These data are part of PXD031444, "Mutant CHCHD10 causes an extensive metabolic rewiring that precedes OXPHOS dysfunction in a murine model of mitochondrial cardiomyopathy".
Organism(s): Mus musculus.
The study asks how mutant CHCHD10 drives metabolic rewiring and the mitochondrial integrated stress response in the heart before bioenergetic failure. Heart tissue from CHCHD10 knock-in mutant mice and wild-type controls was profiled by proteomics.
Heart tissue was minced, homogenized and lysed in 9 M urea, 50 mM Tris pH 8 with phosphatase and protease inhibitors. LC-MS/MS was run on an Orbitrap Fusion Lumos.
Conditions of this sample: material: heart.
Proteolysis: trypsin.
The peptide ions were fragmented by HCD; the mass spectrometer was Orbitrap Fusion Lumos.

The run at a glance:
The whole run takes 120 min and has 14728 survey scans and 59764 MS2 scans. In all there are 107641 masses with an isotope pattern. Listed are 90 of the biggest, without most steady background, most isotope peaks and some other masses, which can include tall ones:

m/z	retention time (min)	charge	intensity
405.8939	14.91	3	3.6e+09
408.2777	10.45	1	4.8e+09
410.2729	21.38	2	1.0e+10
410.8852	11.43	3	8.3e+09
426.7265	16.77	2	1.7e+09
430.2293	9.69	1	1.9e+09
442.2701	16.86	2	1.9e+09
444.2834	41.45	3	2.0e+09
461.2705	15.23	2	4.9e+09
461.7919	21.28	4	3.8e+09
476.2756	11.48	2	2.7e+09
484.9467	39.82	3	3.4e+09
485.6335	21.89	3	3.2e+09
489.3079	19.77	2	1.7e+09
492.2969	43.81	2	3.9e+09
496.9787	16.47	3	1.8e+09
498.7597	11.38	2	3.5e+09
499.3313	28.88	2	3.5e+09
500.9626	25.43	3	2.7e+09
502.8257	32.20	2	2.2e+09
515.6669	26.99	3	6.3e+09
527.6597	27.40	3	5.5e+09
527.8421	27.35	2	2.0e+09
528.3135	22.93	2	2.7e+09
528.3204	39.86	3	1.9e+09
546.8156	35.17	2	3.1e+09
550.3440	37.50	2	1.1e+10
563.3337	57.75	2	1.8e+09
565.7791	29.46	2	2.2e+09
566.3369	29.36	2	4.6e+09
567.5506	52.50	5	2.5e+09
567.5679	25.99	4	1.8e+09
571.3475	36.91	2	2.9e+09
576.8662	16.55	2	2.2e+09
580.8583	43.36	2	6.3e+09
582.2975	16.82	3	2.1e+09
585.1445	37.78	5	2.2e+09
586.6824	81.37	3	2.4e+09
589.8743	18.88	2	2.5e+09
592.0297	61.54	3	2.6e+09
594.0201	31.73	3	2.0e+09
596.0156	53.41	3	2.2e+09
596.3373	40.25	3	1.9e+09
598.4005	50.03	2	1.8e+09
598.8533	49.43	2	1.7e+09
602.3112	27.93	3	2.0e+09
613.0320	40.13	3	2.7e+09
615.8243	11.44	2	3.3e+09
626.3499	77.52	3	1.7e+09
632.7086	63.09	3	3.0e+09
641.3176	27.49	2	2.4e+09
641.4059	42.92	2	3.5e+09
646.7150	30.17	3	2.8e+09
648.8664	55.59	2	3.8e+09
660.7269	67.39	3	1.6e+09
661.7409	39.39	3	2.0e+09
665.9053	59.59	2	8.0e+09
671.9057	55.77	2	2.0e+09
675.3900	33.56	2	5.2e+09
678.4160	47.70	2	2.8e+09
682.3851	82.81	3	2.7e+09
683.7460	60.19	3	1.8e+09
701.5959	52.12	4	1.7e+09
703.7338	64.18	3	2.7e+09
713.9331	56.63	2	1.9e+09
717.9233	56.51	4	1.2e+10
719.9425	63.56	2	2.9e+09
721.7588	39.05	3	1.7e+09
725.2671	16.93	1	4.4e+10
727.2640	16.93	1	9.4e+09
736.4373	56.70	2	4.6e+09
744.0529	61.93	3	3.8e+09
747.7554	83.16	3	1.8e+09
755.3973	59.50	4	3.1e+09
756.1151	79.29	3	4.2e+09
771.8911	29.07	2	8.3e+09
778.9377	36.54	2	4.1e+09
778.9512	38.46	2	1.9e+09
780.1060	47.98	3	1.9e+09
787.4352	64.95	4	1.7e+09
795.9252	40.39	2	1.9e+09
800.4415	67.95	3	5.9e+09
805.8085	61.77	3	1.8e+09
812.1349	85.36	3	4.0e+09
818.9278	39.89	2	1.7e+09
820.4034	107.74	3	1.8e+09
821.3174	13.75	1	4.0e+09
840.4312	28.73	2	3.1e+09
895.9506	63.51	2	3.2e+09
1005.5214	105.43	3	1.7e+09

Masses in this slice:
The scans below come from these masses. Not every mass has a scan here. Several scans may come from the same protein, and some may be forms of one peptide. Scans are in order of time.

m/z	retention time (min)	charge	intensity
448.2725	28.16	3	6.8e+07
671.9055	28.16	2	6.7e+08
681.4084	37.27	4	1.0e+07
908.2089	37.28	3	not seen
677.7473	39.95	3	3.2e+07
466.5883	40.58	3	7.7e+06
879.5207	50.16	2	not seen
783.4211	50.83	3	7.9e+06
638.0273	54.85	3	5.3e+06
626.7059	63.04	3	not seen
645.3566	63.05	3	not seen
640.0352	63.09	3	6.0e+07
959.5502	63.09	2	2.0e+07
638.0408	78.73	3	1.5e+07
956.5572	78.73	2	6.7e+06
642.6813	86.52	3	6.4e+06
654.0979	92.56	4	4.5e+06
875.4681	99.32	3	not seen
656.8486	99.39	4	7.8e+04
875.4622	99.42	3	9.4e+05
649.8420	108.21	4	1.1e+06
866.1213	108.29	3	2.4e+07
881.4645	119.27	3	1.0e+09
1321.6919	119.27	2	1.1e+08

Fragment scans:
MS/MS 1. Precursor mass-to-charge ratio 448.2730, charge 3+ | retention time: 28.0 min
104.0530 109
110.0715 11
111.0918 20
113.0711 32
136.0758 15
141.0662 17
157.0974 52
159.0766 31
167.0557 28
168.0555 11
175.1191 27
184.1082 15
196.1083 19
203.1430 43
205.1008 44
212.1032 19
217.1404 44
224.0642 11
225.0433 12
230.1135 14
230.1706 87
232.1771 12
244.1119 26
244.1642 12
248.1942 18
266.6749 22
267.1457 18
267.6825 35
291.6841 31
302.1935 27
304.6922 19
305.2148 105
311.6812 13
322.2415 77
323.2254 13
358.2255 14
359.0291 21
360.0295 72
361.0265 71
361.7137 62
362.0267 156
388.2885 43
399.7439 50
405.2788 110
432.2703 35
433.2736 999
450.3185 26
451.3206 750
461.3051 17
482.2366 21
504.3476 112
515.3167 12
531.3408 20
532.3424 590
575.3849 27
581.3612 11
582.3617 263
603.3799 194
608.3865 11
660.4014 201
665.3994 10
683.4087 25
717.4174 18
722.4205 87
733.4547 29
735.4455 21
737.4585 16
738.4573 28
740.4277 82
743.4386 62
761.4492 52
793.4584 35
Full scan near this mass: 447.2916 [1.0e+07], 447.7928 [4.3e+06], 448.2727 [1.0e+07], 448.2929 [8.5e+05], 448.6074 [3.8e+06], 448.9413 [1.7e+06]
Top hit: (tmtpro)-QVAGTMK(tmtpro) (99%)
Fragment matches:
ion	m/z
imm M	104.05
internal-GT-H2O	141.07
internal-GT	159.08
internal-AGT-H2O	212.10
internal-AGT	230.11
y(2)++	291.68
intact tag	305.21
y(4)-H2O++	361.71
a(1)	405.28
b(1)	433.27
y(1)	451.32
a(2)	504.35
b(2)-NH3	515.32
b(2)	532.34
a(3)	575.38
y(2)	582.36
b(3)	603.38
b(4)	660.40
y(3)-H2O	665.40
y(3)	683.41
y(4)-H2O	722.42
a(5)	733.45
y(4)	740.43
b(5)-H2O	743.44
b(5)	761.45
y(5)-H2O	793.46

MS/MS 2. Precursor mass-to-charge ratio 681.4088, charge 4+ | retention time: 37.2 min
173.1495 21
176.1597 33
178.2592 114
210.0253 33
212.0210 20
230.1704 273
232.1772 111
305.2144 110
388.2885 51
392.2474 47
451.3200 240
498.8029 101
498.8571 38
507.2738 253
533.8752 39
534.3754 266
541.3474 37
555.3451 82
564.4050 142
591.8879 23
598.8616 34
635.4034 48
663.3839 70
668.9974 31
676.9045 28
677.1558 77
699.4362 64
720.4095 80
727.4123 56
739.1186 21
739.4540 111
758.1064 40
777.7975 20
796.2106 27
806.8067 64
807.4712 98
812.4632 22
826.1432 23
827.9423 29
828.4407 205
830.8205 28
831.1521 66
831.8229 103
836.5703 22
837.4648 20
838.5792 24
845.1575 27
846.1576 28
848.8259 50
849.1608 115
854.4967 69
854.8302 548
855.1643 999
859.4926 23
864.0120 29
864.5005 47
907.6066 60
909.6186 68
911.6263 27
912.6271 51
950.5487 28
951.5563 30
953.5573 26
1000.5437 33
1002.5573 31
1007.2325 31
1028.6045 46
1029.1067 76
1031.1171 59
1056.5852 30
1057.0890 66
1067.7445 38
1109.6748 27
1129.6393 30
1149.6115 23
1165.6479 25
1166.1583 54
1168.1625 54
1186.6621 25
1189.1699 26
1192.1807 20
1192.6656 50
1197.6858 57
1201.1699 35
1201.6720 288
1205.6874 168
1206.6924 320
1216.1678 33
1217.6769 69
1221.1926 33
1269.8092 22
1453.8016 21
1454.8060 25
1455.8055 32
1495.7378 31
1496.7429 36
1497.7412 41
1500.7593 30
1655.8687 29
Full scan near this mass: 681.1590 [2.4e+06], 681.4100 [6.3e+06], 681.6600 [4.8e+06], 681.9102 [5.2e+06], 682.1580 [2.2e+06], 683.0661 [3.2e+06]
Top hit: (tmtpro)-SDGK(tmtpro)ISEQSDAK(tmtpro)LK(tmtpro) (99%)
Fragment matches:
ion	m/z
intact tag	305.21
b(1)	392.25
y(1)	451.32
b(4)++	498.80
y(3)++	498.86
b(2)	507.27
y(4)++	534.38
b(5)++	555.35
y(2)	564.41
y(5)++	591.89
b(6)++	598.86
y(6)++	635.40
b(7)++	663.38
prec-H2O++++	676.90
prec-NH3++++	677.16
y(7)++	699.44
b(12)+++	720.41
b(8)++	727.41
y(12)+++	739.45
b(13)+++	758.11
y(13)+++	777.80
y(9)++	807.47
b(10)++	828.44
y(10)++	864.01
y(4)	1067.74
b(5)	1109.67
y(6)	1269.81
b(10)	1655.87

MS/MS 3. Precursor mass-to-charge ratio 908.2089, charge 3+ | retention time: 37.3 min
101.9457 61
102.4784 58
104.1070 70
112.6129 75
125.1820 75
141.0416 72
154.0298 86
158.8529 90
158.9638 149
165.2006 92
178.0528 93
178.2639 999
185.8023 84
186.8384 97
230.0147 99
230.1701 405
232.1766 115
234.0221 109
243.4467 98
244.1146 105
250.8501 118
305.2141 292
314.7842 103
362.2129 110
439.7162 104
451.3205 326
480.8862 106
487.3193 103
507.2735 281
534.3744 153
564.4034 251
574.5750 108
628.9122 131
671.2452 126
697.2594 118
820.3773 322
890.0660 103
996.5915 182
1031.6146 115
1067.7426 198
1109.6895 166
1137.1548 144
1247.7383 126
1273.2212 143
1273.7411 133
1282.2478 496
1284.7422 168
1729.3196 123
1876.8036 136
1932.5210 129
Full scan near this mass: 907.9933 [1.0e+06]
The same neutral mass as scan 2, in a different charge state and at about the same time. Shared peaks include scan 2's b(2), b(5), y(1), y(2), y(4) and y(4)++.
Top hit: (tmtpro)-SDGK(tmtpro)ISEQSDAK(tmtpro)LK(tmtpro) (90%)
Fragment matches:
ion	m/z
intact tag	305.21
y(1)	451.32
b(2)	507.27
y(4)++	534.37
y(2)	564.40
b(4)	996.59
y(4)	1067.74
b(5)	1109.69

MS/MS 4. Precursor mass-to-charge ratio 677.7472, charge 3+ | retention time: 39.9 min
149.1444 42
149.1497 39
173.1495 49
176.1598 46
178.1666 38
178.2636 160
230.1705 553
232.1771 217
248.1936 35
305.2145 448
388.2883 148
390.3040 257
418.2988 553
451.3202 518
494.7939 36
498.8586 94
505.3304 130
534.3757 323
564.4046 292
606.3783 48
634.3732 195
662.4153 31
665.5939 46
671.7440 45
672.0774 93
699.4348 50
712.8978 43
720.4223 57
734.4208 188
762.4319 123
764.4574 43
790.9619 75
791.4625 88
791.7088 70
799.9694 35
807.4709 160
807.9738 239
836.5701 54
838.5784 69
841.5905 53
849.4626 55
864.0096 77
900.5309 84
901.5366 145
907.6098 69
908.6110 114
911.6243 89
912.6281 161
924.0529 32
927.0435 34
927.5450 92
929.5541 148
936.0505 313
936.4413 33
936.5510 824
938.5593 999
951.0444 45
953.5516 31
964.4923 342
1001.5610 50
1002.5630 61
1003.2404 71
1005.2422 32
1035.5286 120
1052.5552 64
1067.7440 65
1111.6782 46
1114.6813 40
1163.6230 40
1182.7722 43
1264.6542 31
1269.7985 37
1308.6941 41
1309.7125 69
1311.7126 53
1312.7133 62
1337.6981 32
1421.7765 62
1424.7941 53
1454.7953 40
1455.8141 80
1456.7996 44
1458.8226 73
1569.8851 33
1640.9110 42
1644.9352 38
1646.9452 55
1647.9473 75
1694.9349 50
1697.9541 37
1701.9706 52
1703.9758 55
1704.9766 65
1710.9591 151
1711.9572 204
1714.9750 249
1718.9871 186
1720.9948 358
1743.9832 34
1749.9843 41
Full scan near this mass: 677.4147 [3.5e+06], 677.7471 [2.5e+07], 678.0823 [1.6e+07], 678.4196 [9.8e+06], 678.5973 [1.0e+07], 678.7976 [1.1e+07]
Against scan 3, this peptide measures about 691.39 Da lighter. Shared peaks include scan 3's y(1), y(2), y(4) and y(4)++. Shifted by that mass: scan 3's b(5) to 418.30 (b(1) here).
Top hit: (tmtpro)-ISEQSDAK(tmtpro)LK(tmtpro) (99%)
Fragment matches:
ion	m/z
intact tag	305.21
a(1)	390.30
b(1)	418.30
y(1)	451.32
y(3)++	498.86
b(2)	505.33
y(4)++	534.38
y(2)	564.40
a(3)	606.38
b(3)	634.37
prec-H2O+++	671.74
prec-NH3+++	672.08
y(7)++	699.43
b(8)++	734.42
b(4)	762.43
b(9)++	790.96
b(9)++ 13C	791.46
y(9)++	807.47
y(9)++ 13C	807.97
b(5)	849.46
b(6)	964.49
b(7)	1035.53
y(4)	1067.74
y(5)	1182.77
y(6)	1269.80

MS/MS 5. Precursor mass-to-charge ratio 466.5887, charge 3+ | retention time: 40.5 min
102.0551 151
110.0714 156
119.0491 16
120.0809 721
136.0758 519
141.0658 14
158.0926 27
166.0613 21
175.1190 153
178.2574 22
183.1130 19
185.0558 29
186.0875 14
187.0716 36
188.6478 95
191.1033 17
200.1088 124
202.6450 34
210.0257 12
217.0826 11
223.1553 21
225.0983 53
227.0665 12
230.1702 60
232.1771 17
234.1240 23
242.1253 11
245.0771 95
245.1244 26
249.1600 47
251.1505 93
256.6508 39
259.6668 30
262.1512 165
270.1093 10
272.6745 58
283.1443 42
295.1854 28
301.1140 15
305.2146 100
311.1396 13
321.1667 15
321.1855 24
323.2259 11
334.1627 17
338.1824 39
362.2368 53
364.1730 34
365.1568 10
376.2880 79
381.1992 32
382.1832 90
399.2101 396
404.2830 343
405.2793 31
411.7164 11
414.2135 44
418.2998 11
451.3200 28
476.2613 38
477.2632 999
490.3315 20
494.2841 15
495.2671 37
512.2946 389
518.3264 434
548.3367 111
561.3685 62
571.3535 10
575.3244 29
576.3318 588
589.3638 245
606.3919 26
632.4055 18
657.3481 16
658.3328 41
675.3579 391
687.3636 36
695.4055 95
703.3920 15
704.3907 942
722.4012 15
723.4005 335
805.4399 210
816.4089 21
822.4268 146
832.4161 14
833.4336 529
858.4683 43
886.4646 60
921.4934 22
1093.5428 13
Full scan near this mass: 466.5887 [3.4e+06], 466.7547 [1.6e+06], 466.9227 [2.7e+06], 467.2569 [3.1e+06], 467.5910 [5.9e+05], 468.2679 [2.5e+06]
Top hit: (tmtpro)-GDVFYLHSR (99%)
Fragment matches:
ion	m/z
imm H	110.07
imm F	120.08
imm Y	136.08
y(1)-NH3	158.09
y(1)	175.12
y(3)-H2O++	191.10
y(3)++	200.11
internal-LH-CO	223.16
internal-HS	225.10
y(2)-NH3	245.12
internal-LH	251.15
y(4)++	256.65
y(2)	262.15
internal-FY-CO	283.14
intact tag	305.21
internal-FY	311.14
y(5)++	338.18
b(1)	362.24
y(3)-H2O	381.20
y(3)-NH3	382.18
y(3)	399.21
y(6)++	411.72
internal-YLH	414.21
b(2)	477.26
y(4)-H2O	494.28
y(4)-NH3	495.27
y(4)	512.29
a(3)	548.34
b(3)	576.33
y(5)-H2O	657.35
y(5)-NH3	658.33
y(5)	675.36
a(4)	695.41
b(4)	723.40
y(6)	822.43
a(5)	858.47
b(5)	886.46
y(7)	921.49

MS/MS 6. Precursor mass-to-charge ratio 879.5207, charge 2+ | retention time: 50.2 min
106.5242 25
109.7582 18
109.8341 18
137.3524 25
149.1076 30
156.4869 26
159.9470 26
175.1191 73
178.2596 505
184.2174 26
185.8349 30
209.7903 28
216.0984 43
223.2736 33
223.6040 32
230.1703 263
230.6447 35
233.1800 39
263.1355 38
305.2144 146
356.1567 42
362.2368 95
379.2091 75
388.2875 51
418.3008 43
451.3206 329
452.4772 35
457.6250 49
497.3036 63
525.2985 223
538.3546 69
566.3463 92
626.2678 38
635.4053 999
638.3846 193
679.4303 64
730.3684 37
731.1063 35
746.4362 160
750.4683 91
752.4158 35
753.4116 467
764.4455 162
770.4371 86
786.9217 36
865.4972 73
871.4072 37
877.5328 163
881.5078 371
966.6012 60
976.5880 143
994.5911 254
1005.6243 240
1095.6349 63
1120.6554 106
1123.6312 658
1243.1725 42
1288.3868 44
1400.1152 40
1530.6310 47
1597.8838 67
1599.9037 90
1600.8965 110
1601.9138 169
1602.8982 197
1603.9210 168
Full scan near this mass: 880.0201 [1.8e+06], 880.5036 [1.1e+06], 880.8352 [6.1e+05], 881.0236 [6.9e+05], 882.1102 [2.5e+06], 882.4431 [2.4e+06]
Top hit: GYLDK(tmtpro)LEPSK(tmtpro) (99%)
Fragment matches:
ion	m/z
intact tag	305.21
y(1)	451.32
y(2)	538.35
y(3)	635.41
y(4)-H2O	746.44
y(4)	764.45
y(5)	877.53
b(5)	881.51
a(6)	966.60
b(6)-H2O	976.59
b(6)	994.59
a(7)	1095.63
b(7)	1123.63

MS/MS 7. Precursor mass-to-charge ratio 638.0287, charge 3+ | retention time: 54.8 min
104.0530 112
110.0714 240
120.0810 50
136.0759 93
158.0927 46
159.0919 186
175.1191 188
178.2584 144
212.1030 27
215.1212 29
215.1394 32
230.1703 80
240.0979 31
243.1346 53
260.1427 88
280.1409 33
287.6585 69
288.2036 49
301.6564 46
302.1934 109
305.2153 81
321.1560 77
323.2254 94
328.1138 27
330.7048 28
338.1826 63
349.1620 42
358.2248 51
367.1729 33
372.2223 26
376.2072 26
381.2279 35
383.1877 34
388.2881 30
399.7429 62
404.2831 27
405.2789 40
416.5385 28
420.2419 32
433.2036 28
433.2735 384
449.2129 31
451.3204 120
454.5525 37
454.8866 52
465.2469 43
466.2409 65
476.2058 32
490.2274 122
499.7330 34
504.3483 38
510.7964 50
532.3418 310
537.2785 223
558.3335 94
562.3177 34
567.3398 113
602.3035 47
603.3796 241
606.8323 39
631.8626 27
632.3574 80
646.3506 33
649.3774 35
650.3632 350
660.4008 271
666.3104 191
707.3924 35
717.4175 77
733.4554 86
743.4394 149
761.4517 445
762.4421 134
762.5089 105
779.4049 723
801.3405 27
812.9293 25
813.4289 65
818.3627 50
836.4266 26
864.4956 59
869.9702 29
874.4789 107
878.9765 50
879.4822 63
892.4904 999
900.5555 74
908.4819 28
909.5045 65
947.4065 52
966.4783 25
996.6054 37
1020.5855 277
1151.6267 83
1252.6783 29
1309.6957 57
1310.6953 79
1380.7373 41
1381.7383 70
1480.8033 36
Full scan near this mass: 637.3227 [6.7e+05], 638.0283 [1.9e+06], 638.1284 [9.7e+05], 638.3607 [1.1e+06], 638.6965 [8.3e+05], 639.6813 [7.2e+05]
Top hit: QVAGTMK(tmtpro)LELAQYR (99%)
Fragment matches:
ion	m/z
imm M	104.05
imm Y	136.08
y(1)-NH3	158.09
y(1)	175.12
intact tag	305.22
y(2)-NH3	321.16
y(2)	338.18
y(3)-NH3	449.21
y(3)	466.24
b(7)++	510.80
y(4)	537.28
b(8)-H2O++	558.33
y(12)+++	562.32
b(8)++	567.34
b(9)++	631.86
prec-NH3+++	632.36
y(5)	650.36
y(6)	779.40
y(7)-H2O	874.48
y(7)	892.49
b(7)	1020.59

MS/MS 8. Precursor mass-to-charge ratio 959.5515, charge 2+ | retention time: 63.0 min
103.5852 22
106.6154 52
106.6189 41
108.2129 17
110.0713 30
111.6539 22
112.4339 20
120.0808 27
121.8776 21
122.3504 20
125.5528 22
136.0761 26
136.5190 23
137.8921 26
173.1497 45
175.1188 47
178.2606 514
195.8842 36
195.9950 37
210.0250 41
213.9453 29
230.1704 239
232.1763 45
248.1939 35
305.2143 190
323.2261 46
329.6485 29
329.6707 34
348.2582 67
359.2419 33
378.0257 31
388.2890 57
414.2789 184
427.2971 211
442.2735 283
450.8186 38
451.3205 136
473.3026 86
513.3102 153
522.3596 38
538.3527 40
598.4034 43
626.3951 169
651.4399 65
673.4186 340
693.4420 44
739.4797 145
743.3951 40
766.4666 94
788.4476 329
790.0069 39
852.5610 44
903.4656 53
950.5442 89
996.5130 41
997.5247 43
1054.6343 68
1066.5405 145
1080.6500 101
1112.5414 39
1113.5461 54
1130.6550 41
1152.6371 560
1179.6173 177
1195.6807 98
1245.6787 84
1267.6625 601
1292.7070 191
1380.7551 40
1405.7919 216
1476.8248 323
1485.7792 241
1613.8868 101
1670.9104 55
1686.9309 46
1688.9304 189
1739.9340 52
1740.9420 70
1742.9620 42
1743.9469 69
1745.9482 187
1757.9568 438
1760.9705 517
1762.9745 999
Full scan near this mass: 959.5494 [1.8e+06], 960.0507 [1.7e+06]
Top hit: (tmtpro)-HALIIYDDLSK(tmtpro) + a sodium ion in place of a proton (+21.982 Da) (site open) (90%)
Fragment matches:
ion	m/z
imm H	110.07
imm Y	136.08
intact tag	305.21
a(1)	414.28
b(1)	442.27
y(1)	451.32
b(2)	513.31
y(2)	538.35
a(3)	598.40
b(3)	626.40
y(3)	651.44
b(4)	739.48
y(4)	766.47
b(5)	852.56
y(5)	903.47
prec-H2O++	950.54
y(6)	1066.54
b(7)	1152.64
y(7)	1179.62
b(8)	1267.66
y(8)	1292.71
b(9)	1380.76
y(9)	1405.79
y(10)	1476.82

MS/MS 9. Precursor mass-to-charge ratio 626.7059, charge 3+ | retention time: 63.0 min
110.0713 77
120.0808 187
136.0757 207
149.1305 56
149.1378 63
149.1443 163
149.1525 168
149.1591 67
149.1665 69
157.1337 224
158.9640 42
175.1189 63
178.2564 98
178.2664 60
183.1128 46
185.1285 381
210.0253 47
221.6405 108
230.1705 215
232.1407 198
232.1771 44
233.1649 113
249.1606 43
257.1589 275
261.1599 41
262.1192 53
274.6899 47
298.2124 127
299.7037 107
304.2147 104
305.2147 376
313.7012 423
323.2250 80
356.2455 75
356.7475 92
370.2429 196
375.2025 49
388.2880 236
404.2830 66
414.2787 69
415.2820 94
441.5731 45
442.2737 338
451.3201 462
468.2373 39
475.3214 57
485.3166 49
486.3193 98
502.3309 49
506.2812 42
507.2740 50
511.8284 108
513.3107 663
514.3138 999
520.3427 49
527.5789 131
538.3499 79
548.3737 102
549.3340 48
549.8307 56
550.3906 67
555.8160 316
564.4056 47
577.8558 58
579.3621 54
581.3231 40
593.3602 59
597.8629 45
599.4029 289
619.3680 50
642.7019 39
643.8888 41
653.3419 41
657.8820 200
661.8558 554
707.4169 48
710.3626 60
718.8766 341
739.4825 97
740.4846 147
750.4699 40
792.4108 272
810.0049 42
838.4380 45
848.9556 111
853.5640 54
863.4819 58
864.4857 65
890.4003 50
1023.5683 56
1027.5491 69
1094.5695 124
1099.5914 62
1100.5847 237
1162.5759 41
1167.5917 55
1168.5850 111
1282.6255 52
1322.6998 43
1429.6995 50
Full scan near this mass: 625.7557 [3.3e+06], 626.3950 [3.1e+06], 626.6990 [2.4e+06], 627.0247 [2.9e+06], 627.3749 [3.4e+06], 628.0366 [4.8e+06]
Top hit: (tmtpro)-HALIIYD(-h2o)DLSK(tmtpro) (30%); (tmtpro)-HALIIYDD(-h2o)LSK(tmtpro) (30%); (tmtpro)-HALIIYDDLS(-h2o)K(tmtpro) (30%)
The peaks do not settle the modification site.
Fragment matches, taking the likeliest candidate:
ion	m/z
imm H	110.07
imm Y	136.08
b(1)++	221.64
b(2)++	257.16
internal-ALI	298.21
intact tag	305.21
b(3)++	313.70
b(4)++	370.24
a(1)	414.28
b(1)	442.27
y(1)	451.32
a(2)	485.32
b(2)	513.31
y(2)-H2O	520.34
y(2)	538.35
b(4)	739.48
y(5)	863.48

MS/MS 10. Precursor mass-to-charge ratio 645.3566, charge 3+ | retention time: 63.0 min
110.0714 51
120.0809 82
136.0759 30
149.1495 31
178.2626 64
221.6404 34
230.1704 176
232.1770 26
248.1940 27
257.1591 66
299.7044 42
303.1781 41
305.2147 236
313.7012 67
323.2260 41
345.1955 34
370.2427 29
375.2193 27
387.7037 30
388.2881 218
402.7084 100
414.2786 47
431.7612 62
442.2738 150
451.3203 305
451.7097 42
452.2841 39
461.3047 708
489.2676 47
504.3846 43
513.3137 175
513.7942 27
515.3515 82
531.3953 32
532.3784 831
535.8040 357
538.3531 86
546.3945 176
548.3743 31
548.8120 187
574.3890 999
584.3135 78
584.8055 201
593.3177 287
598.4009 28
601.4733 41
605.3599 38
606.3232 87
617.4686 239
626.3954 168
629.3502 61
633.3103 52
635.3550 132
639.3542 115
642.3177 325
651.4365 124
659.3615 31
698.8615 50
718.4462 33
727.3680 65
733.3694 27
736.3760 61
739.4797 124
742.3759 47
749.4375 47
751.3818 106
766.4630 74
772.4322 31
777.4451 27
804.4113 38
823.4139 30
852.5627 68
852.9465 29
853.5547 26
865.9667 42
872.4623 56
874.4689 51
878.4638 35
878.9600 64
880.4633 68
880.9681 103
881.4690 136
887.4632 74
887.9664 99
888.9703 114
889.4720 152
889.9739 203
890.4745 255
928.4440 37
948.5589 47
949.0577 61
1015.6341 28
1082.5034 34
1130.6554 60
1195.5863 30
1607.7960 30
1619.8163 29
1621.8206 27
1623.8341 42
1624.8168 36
Against scan 8, this peptide measures about 15.96 Da heavier. Shared peaks include scan 8's b(1), b(2), b(3), b(4), b(5), y(1), y(2) and y(3). Moved by the same mass: scan 8's y(6) to 1082.50, y(7) to 1195.59.
Top hit: (tmtpro)-HALIIYDDLSK(tmtpro) + a calcium ion in place of two protons (+37.947 Da) (site open) (90%)
Fragment matches:
ion	m/z
imm H	110.07
imm Y	136.08
b(1)++	221.64
b(2)++	257.16
intact tag	305.21
b(3)++	313.70
b(4)++	370.24
y(4)++	402.71
a(1)	414.28
b(1)	442.27
y(1)	451.32
y(5)-NH3++	451.71
b(2)	513.31
y(2)	538.35
a(3)	598.40
b(3)	626.40
b(8)-H2O++	633.31
prec-H2O+++	639.35
b(8)++	642.32
y(3)	651.44
b(9)++	698.86
b(10)-H2O++	733.37
b(4)	739.48
b(10)++	742.38
y(4)	804.41
b(5)	852.56
b(6)	1015.63
y(6)	1082.50
b(7)	1130.66
y(7)	1195.59

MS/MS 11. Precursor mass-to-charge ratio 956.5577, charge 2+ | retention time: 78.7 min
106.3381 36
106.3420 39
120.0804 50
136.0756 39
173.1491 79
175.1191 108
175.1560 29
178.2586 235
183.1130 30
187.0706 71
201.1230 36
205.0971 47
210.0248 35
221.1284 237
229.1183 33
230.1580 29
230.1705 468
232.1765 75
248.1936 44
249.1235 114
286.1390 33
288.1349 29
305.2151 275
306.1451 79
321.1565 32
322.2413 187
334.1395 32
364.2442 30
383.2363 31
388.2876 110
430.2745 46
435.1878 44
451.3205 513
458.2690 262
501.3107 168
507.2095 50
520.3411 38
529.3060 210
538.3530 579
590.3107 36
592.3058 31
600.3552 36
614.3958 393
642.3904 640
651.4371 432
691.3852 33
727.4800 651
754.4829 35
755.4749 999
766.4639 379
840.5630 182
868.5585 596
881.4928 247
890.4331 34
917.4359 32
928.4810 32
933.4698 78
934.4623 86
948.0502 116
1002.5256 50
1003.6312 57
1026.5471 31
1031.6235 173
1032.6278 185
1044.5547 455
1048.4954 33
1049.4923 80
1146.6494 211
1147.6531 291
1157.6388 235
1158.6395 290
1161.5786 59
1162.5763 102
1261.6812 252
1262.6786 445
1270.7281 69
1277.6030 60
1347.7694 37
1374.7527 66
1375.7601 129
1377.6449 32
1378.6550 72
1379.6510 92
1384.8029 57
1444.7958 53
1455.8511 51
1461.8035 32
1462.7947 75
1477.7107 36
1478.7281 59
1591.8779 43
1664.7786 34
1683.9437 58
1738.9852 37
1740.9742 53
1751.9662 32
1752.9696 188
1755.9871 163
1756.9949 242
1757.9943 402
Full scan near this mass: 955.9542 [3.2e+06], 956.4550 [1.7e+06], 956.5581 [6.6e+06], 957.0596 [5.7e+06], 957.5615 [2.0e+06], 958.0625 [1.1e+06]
Relative to scan 8, this peptide measures about 5.99 Da lighter. Shared peaks include scan 8's y(1), y(2), y(3) and y(4). Shifted by that mass: that scan's b(7) to 1146.65, b(8) to 1261.68, b(9) to 1374.75.
Top hit: (tmtpro)-H(ox)ALIIYDDLSK(tmtpro) (90%)
Fragment matches:
ion	m/z
imm Y	136.08
internal-LS-H2O	183.11
internal-LS	201.12
internal-DL	229.12
intact tag	305.22
a(1)	430.27
y(1)	451.32
b(1)	458.27
a(2)	501.31
internal-IYDD	507.21
y(2)-H2O	520.34
b(2)	529.31
y(2)	538.35
a(3)	614.40
b(3)	642.39
y(3)	651.44
a(4)	727.48
b(4)	755.47
y(4)	766.46
a(5)	840.56
b(5)	868.56
y(5)	881.49
prec-NH3++	948.05
a(6)	1003.63
y(6)-H2O	1026.55
b(6)	1031.62
b(6) 13C	1032.63
y(6)	1044.55
b(7)	1146.65
b(7) 13C	1147.65
y(7)	1157.64
y(7) 13C	1158.64
b(8)	1261.68
y(8)	1270.73
b(9)	1374.75
b(10)	1461.80

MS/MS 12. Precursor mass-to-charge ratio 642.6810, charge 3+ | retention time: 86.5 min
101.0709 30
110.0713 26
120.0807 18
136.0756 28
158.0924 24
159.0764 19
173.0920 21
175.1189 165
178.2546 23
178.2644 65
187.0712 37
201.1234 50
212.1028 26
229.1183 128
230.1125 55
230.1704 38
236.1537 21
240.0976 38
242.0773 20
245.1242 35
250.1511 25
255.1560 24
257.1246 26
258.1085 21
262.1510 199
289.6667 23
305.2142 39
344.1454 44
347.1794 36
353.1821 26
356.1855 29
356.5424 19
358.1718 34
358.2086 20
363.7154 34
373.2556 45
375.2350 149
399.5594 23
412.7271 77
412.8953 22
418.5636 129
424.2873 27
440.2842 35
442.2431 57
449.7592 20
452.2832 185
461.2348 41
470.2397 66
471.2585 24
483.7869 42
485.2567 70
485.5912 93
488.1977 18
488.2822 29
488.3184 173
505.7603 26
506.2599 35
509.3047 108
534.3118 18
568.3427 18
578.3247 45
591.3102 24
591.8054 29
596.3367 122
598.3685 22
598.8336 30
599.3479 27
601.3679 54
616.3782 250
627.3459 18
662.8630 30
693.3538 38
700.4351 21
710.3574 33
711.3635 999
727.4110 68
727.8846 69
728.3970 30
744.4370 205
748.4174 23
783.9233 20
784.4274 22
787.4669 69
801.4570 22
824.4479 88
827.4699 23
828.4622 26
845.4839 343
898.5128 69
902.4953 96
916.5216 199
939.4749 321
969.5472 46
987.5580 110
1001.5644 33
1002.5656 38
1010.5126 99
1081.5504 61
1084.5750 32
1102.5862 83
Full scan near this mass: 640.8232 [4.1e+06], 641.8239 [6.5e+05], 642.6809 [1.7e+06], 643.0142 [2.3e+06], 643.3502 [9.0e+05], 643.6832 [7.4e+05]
Top hit: (tmtpro)-FGSDLDAATQQLLSR (99%)
Fragment matches:
ion	m/z
imm Q	101.07
imm F	120.08
y(1)-NH3	158.09
internal-DA-CO	159.08
internal-AT	173.09
y(1)	175.12
internal-DA	187.07
internal-LS	201.12
internal-TQ-H2O	212.10
internal-DL	229.12
internal-TQ	230.11
y(2)-NH3	245.12
internal-QQ	257.12
internal-DAA	258.11
y(2)	262.15
intact tag	305.21
internal-DLD	344.15
internal-TQQ	358.17
y(3)-NH3	358.21
y(6)-H2O++	363.72
y(3)	375.24
a(1)	424.29
y(8)-H2O++	449.76
b(1)	452.28
internal-TQQL	471.26
y(4)	488.32
b(2)	509.30
a(3)	568.34
b(3)-H2O	578.32
b(3)	596.34
y(5)-H2O	598.37
y(5)-NH3	599.35
y(5)	616.38
b(4)-H2O	693.35
b(4)	711.36
y(6)-NH3	727.41
y(6)	744.44
b(5)	824.45
y(7)-H2O	827.47
y(7)-NH3	828.46
y(7)	845.48
y(8)-H2O	898.51
y(8)	916.52
b(6)	939.47
y(9)-H2O	969.55
y(9)	987.56
b(7)	1010.51
b(8)	1081.55
y(10)-H2O	1084.58
y(10)	1102.59

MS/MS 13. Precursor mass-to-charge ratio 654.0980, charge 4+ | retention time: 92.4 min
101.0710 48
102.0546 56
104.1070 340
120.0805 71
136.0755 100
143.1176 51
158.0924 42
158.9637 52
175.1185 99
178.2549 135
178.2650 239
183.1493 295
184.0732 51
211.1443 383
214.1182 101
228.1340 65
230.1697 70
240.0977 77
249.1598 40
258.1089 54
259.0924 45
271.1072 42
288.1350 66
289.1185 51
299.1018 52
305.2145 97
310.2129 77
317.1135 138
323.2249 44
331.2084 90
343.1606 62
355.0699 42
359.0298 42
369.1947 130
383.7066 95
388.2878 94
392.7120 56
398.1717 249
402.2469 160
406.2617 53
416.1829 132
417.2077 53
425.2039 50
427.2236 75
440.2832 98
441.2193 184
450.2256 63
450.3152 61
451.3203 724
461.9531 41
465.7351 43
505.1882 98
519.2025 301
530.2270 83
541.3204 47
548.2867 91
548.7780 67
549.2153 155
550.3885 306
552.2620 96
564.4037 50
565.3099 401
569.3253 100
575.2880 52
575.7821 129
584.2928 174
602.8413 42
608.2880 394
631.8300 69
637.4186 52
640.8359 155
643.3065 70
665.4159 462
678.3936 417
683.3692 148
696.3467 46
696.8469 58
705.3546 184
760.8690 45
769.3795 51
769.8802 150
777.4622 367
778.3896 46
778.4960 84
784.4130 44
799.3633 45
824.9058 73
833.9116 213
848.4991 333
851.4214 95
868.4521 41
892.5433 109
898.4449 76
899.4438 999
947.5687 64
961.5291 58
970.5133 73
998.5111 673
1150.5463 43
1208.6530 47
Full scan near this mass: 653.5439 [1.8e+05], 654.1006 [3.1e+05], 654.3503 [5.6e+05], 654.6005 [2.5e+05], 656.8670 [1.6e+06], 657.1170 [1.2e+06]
Top hit: (tmtpro)-QGQYSPMAIEEQVAVIYAGVR (99%)
Fragment matches:
ion	m/z
imm Q	101.07
imm E	102.05
imm Y	136.08
y(1)-NH3	158.09
y(1)	175.12
internal-AGV	228.13
intact tag	305.21
y(3)	331.21
y(4)	402.25
y(5)-NH3	548.29
y(5)	565.31
y(11)++	602.84
y(6)	678.39
y(7)	777.46
y(8)	848.50
b(5)-NH3	851.42
b(5)	868.45
y(9)	947.57
y(18)++	998.51
b(8)-NH3	1150.55

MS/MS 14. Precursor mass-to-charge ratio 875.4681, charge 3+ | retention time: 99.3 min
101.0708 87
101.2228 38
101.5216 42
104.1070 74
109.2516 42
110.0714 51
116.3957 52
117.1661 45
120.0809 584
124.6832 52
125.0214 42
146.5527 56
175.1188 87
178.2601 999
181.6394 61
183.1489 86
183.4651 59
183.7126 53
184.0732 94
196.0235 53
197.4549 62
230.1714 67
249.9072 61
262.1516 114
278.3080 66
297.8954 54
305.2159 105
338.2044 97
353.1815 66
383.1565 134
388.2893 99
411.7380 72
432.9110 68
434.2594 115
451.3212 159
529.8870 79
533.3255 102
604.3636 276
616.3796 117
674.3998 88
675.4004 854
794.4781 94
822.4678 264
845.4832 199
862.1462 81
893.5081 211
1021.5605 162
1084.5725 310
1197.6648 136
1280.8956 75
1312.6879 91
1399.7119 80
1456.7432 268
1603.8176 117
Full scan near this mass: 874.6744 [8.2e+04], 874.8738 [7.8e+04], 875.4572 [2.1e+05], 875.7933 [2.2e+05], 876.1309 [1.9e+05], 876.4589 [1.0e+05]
Relative to scan 12, the neutral mass is about 698.36 Da heavier. Shared peaks include scan 12's y(1), y(2), y(5) and y(7).
Top hit: (tmtpro)-EVAAFAQFGSDLD(-h2o)AATQQLLSR (85%); something else (15%)
Fragment matches:
ion	m/z
imm Q	101.07
imm F	120.08
y(1)	175.12
y(2)	262.15
intact tag	305.22
internal-LD(-h2o)AA	353.18
b(1)	434.26
b(2)	533.33
b(3)	604.36
y(5)	616.38
b(4)	675.40
a(5)	794.48
b(5)	822.47
y(7)	845.48
b(6)	893.51
b(7)	1021.56
y(10)	1084.57
y(11)	1197.66
b(10)	1312.69
y(13)	1399.71
y(14)	1456.74
y(15)	1603.82

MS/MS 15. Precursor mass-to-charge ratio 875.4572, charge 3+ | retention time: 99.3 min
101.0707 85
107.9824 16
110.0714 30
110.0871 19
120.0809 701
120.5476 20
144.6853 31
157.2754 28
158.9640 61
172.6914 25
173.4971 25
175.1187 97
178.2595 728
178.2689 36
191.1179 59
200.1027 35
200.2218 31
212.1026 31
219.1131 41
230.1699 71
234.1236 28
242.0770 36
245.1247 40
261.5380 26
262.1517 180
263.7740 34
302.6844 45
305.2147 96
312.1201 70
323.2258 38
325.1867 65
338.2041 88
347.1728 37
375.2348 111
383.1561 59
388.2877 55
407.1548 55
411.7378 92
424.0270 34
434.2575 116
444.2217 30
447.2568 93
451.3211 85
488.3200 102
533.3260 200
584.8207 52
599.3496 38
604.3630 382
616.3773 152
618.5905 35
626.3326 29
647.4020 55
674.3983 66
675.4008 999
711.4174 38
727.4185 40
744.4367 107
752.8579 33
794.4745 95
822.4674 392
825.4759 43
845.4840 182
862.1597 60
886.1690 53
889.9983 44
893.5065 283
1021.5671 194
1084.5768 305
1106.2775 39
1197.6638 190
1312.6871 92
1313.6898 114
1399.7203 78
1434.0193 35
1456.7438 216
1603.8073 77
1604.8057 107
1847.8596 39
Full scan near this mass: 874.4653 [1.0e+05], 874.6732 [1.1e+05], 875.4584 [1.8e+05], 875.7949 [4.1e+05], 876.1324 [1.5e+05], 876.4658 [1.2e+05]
Same precursor as scan 14 and at about the same time. Recurring here: scan 14's y(2), y(5), y(7), y(10), y(11), y(13), y(14) and y(15).
Top hit: (tmtpro)-EVAAFAQFGSDLD(-h2o)AATQQLLSR (85%); something else (15%)
Fragment matches:
ion	m/z
imm Q	101.07
imm F	120.08
y(1)	175.12
internal-AF-CO	191.12
internal-AQ	200.10
internal-AF	219.11
y(2)-NH3	245.12
y(2)	262.15
intact tag	305.21
internal-FAQ	347.17
y(3)	375.23
internal-FGSD	407.15
b(1)	434.26
y(4)	488.32
b(2)	533.33
y(5)-NH3	599.35
b(3)	604.36
y(5)	616.38
a(4)	647.40
b(4)	675.40
y(6)	744.44
a(5)	794.47
b(5)	822.47
y(7)	845.48
b(6)	893.51
b(7)	1021.57
y(10)	1084.58
y(11)	1197.66
b(10)	1312.69
b(10) 13C	1313.69
y(13)	1399.72
y(14)	1456.74
y(15)	1603.81
y(15) 13C	1604.81

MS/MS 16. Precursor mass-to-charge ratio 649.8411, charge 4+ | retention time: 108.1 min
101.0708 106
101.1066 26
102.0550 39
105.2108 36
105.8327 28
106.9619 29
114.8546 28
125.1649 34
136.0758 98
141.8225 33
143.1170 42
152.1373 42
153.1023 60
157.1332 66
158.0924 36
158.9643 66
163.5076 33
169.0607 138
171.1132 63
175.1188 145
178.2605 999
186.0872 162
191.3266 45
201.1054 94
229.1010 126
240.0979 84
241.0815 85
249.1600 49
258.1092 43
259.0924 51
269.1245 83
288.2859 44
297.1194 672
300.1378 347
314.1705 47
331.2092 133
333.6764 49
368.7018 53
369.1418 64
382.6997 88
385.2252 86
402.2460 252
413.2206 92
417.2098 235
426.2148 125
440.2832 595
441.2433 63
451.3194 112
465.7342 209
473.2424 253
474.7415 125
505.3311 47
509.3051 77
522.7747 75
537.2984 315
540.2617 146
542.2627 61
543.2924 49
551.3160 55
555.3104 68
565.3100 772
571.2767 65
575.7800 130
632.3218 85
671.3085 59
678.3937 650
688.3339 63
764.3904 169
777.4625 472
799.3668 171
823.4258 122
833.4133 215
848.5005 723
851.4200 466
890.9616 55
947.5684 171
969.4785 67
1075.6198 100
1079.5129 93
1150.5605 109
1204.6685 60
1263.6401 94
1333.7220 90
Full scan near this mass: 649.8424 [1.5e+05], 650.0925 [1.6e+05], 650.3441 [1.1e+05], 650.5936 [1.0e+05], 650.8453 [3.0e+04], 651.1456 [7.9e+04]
Top hit: (tmtpro)-QGQ(-nh3)YSPMAIEEQVAVIYAGVR (35%); (tmtpro)-Q(-nh3)GQYSPMAIEEQVAVIYAGVR (35%); something else (30%)
The peaks do not settle the modification site.
Fragment matches, taking the likeliest candidate:
ion	m/z
imm Q	101.07
imm E	102.06
imm Y	136.08
y(1)-NH3	158.09
y(1)	175.12
internal-PMA	300.14
internal-AIE	314.17
y(3)	331.21
y(4)	402.25
internal-PMAI	413.22
internal-PMAIE	542.26
y(5)	565.31
internal-PMAIEE	671.31
y(6)	678.39
b(4)	764.39
y(7)	777.46
a(5)	823.43
b(5)-H2O	833.41
y(8)	848.50
b(5)	851.42
y(9)	947.57
y(10)	1075.62
b(7)	1079.51
b(8)	1150.56
y(11)	1204.67
b(9)	1263.64
y(12)	1333.72

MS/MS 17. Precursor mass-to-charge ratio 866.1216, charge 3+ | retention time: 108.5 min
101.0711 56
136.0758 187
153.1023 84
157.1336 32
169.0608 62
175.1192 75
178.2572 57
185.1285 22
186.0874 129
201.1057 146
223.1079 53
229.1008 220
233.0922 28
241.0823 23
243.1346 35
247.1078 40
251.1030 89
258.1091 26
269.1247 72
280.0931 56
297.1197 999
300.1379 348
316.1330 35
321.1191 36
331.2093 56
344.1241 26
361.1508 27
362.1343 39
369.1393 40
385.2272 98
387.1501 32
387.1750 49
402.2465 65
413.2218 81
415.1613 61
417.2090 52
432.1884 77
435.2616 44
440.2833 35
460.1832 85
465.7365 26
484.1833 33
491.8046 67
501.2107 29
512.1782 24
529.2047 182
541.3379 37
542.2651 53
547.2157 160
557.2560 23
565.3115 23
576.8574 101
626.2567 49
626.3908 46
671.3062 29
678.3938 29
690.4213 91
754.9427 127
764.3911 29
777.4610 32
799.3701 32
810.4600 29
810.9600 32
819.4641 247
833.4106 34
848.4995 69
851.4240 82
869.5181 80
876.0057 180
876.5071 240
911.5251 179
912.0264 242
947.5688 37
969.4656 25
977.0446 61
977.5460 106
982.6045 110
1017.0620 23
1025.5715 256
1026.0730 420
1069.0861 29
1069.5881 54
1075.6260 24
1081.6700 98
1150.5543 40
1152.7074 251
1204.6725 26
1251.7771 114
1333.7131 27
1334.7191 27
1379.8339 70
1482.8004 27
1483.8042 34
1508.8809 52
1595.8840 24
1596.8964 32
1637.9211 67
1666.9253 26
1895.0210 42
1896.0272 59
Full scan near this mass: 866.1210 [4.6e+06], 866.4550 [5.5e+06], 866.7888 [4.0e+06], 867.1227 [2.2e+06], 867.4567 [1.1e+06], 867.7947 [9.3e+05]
Top hit: (tmtpro)-Q(-nh3)GQYSPMAIEEQVAVIYAGVR (20%); (tmtpro)-QGQ(-nh3)YSPMAIEEQVAVIYAGVR (20%); something else (60%)
The peaks do not settle the modification site.
Fragment matches, taking the likeliest candidate:
ion	m/z
imm Q	101.07
imm Y	136.08
y(1)	175.12
y(3)	331.21
y(4)	402.25
y(5)	565.31
y(6)	678.39
b(4)	764.39
y(7)	777.46
b(5)-H2O	833.41
y(8)	848.50
b(5)	851.42
y(9)	947.57
y(10)	1075.63
b(8)	1150.55
y(11)	1204.67
y(12)	1333.71
y(12) 13C	1334.72

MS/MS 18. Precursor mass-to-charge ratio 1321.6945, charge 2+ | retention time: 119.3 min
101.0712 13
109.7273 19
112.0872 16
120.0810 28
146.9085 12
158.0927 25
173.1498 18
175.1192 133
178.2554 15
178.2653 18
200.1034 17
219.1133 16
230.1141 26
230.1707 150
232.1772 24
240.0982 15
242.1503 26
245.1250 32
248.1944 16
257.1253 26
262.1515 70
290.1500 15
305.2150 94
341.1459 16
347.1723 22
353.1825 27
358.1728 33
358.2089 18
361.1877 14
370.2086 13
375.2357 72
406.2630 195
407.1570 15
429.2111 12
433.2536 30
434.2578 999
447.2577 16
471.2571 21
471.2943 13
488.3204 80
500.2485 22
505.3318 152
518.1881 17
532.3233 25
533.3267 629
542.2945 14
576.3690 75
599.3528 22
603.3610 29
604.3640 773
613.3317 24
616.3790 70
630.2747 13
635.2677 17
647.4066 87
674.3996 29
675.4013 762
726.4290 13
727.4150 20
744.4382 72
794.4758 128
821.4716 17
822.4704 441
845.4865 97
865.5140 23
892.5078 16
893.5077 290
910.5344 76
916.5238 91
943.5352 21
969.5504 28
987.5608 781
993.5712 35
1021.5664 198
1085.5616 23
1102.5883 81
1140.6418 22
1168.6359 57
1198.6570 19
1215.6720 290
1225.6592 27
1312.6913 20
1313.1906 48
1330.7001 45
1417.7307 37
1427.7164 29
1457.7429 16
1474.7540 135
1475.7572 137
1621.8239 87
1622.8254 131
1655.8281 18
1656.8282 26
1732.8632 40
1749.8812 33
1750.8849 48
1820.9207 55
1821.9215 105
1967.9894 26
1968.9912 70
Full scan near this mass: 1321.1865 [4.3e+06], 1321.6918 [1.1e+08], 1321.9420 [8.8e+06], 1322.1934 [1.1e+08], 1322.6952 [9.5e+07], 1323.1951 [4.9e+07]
Against scan 14, the neutral mass is about 17.99 Da heavier. Recurring here: that scan's b(5), b(6), b(7), b(10), y(1), y(2), y(5) and y(7). Moved by the same mass: scan 14's y(10) to 1102.59, y(11) to 1215.67, y(13) to 1417.73, y(14) to 1474.75, y(15) to 1621.82.
Top hit: (tmtpro)-EVAAFAQFGSDLDAATQQLLSR (99%)
Fragment matches:
ion	m/z
imm Q	101.07
imm R-NH3	112.09
imm F	120.08
y(1)-NH3	158.09
y(1)	175.12
internal-AQ	200.10
internal-AF	219.11
internal-TQ	230.11
internal-QL	242.15
y(2)-NH3	245.13
internal-QQ	257.13
y(2)	262.15
internal-AAF	290.15
intact tag	305.22
internal-FAQ	347.17
internal-TQQ	358.17
y(3)-NH3	358.21
internal-AAFA	361.19
internal-QQL	370.21
y(3)	375.24
a(1)	406.26
internal-FGSD	407.16
internal-ATQQ	429.21
b(1)	434.26
internal-TQQL	471.26
y(4)-NH3	471.29
y(4)	488.32
a(2)	505.33
b(2)	533.33
a(3)	576.37
y(5)-NH3	599.35
b(3)	604.36
y(5)	616.38
a(4)	647.41
b(4)	675.40
y(6)-H2O	726.43
y(6)-NH3	727.42
y(6)	744.44
a(5)	794.48
b(5)	822.47
y(7)	845.49
a(6)	865.51
b(6)	893.51
y(8)	916.52
y(9)-H2O	969.55
y(9)	987.56
a(7)	993.57
b(7)	1021.57
y(10)-NH3	1085.56
y(10)	1102.59
a(8)	1140.64
b(8)	1168.64
y(11)	1215.67
b(9)	1225.66
b(10)	1312.69
prec-NH3++	1313.19
y(12)	1330.70
y(13)	1417.73
b(11)	1427.72
y(14)	1474.75
y(14) 13C	1475.76
y(15)	1621.82
y(15) 13C	1622.83
b(13)	1655.83
b(13) 13C	1656.83
y(16)-NH3	1732.86
y(16)	1749.88
y(16) 13C	1750.88
y(17)	1820.92
y(17) 13C	1821.92
y(18)	1967.99

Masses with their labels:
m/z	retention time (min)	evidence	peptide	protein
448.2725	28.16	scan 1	(tmtpro)-QVAGTMK(tmtpro)	Atp5f1a
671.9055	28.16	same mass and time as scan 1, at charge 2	(tmtpro)-QVAGTMK(tmtpro)	Atp5f1a
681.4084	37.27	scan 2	(tmtpro)-SDGK(tmtpro)ISEQSDAK(tmtpro)LK(tmtpro)	Atp5f1a
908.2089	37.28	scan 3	(tmtpro)-SDGK(tmtpro)ISEQSDAK(tmtpro)LK(tmtpro)	Atp5f1a
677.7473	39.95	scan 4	(tmtpro)-ISEQSDAK(tmtpro)LK(tmtpro)	Atp5f1a
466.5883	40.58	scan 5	(tmtpro)-GDVFYLHSR	Atp5f1a
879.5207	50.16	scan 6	GYLDK(tmtpro)LEPSK(tmtpro)	Atp5f1a
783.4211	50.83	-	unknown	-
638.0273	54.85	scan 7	QVAGTMK(tmtpro)LELAQYR	Atp5f1a
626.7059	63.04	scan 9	(tmtpro)-HALIIYD(-h2o)DLSK(tmtpro) (site uncertain)	Atp5f1a
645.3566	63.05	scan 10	(tmtpro)-HALIIYDDLSK(tmtpro) plus a calcium ion in place of two protons (+37.947 Da), site not determined	Atp5f1a
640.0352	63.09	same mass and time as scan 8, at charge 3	(tmtpro)-HALIIYDDLSK(tmtpro), carrying a sodium ion in place of a proton (+21.982 Da) at an undetermined site	Atp5f1a
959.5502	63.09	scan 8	(tmtpro)-HALIIYDDLSK(tmtpro) with a sodium ion in place of a proton (+21.982 Da) (unlocalised)	Atp5f1a
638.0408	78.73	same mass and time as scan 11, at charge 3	(tmtpro)-H(ox)ALIIYDDLSK(tmtpro)	Atp5f1a
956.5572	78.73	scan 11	(tmtpro)-H(ox)ALIIYDDLSK(tmtpro)	Atp5f1a
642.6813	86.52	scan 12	(tmtpro)-FGSDLDAATQQLLSR	Atp5f1a
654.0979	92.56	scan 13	(tmtpro)-QGQYSPMAIEEQVAVIYAGVR	Atp5f1a
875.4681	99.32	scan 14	(tmtpro)-EVAAFAQFGSDLD(-h2o)AATQQLLSR	Atp5f1a
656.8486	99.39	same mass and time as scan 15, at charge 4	(tmtpro)-EVAAFAQFGSDLD(-h2o)AATQQLLSR	Atp5f1a
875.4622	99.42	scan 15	(tmtpro)-EVAAFAQFGSDLD(-h2o)AATQQLLSR	Atp5f1a
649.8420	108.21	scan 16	(tmtpro)-QGQ(-nh3)YSPMAIEEQVAVIYAGVR (only a guess)	Atp5f1a, if the peptide is right
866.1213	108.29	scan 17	(tmtpro)-Q(-nh3)GQYSPMAIEEQVAVIYAGVR (only a guess)	Atp5f1a, if the peptide is right
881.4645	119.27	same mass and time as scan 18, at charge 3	(tmtpro)-EVAAFAQFGSDLDAATQQLLSR	Atp5f1a
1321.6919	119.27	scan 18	(tmtpro)-EVAAFAQFGSDLDAATQQLLSR	Atp5f1a

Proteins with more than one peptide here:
- Scans 1, 2, 3, 4, 5, 6, 7, 8, 9, 10, 11, 12, 13, 14, 15 and 18: 10 peptides of ATP synthase F(1) complex subunit alpha, mitochondrial (Atp5f1a, Q03265). These scans cover residues 306-316, 339-347, 428-463, 473-503 and 528-541 of its 553 residues. Scans 16 and 17 may belong here too.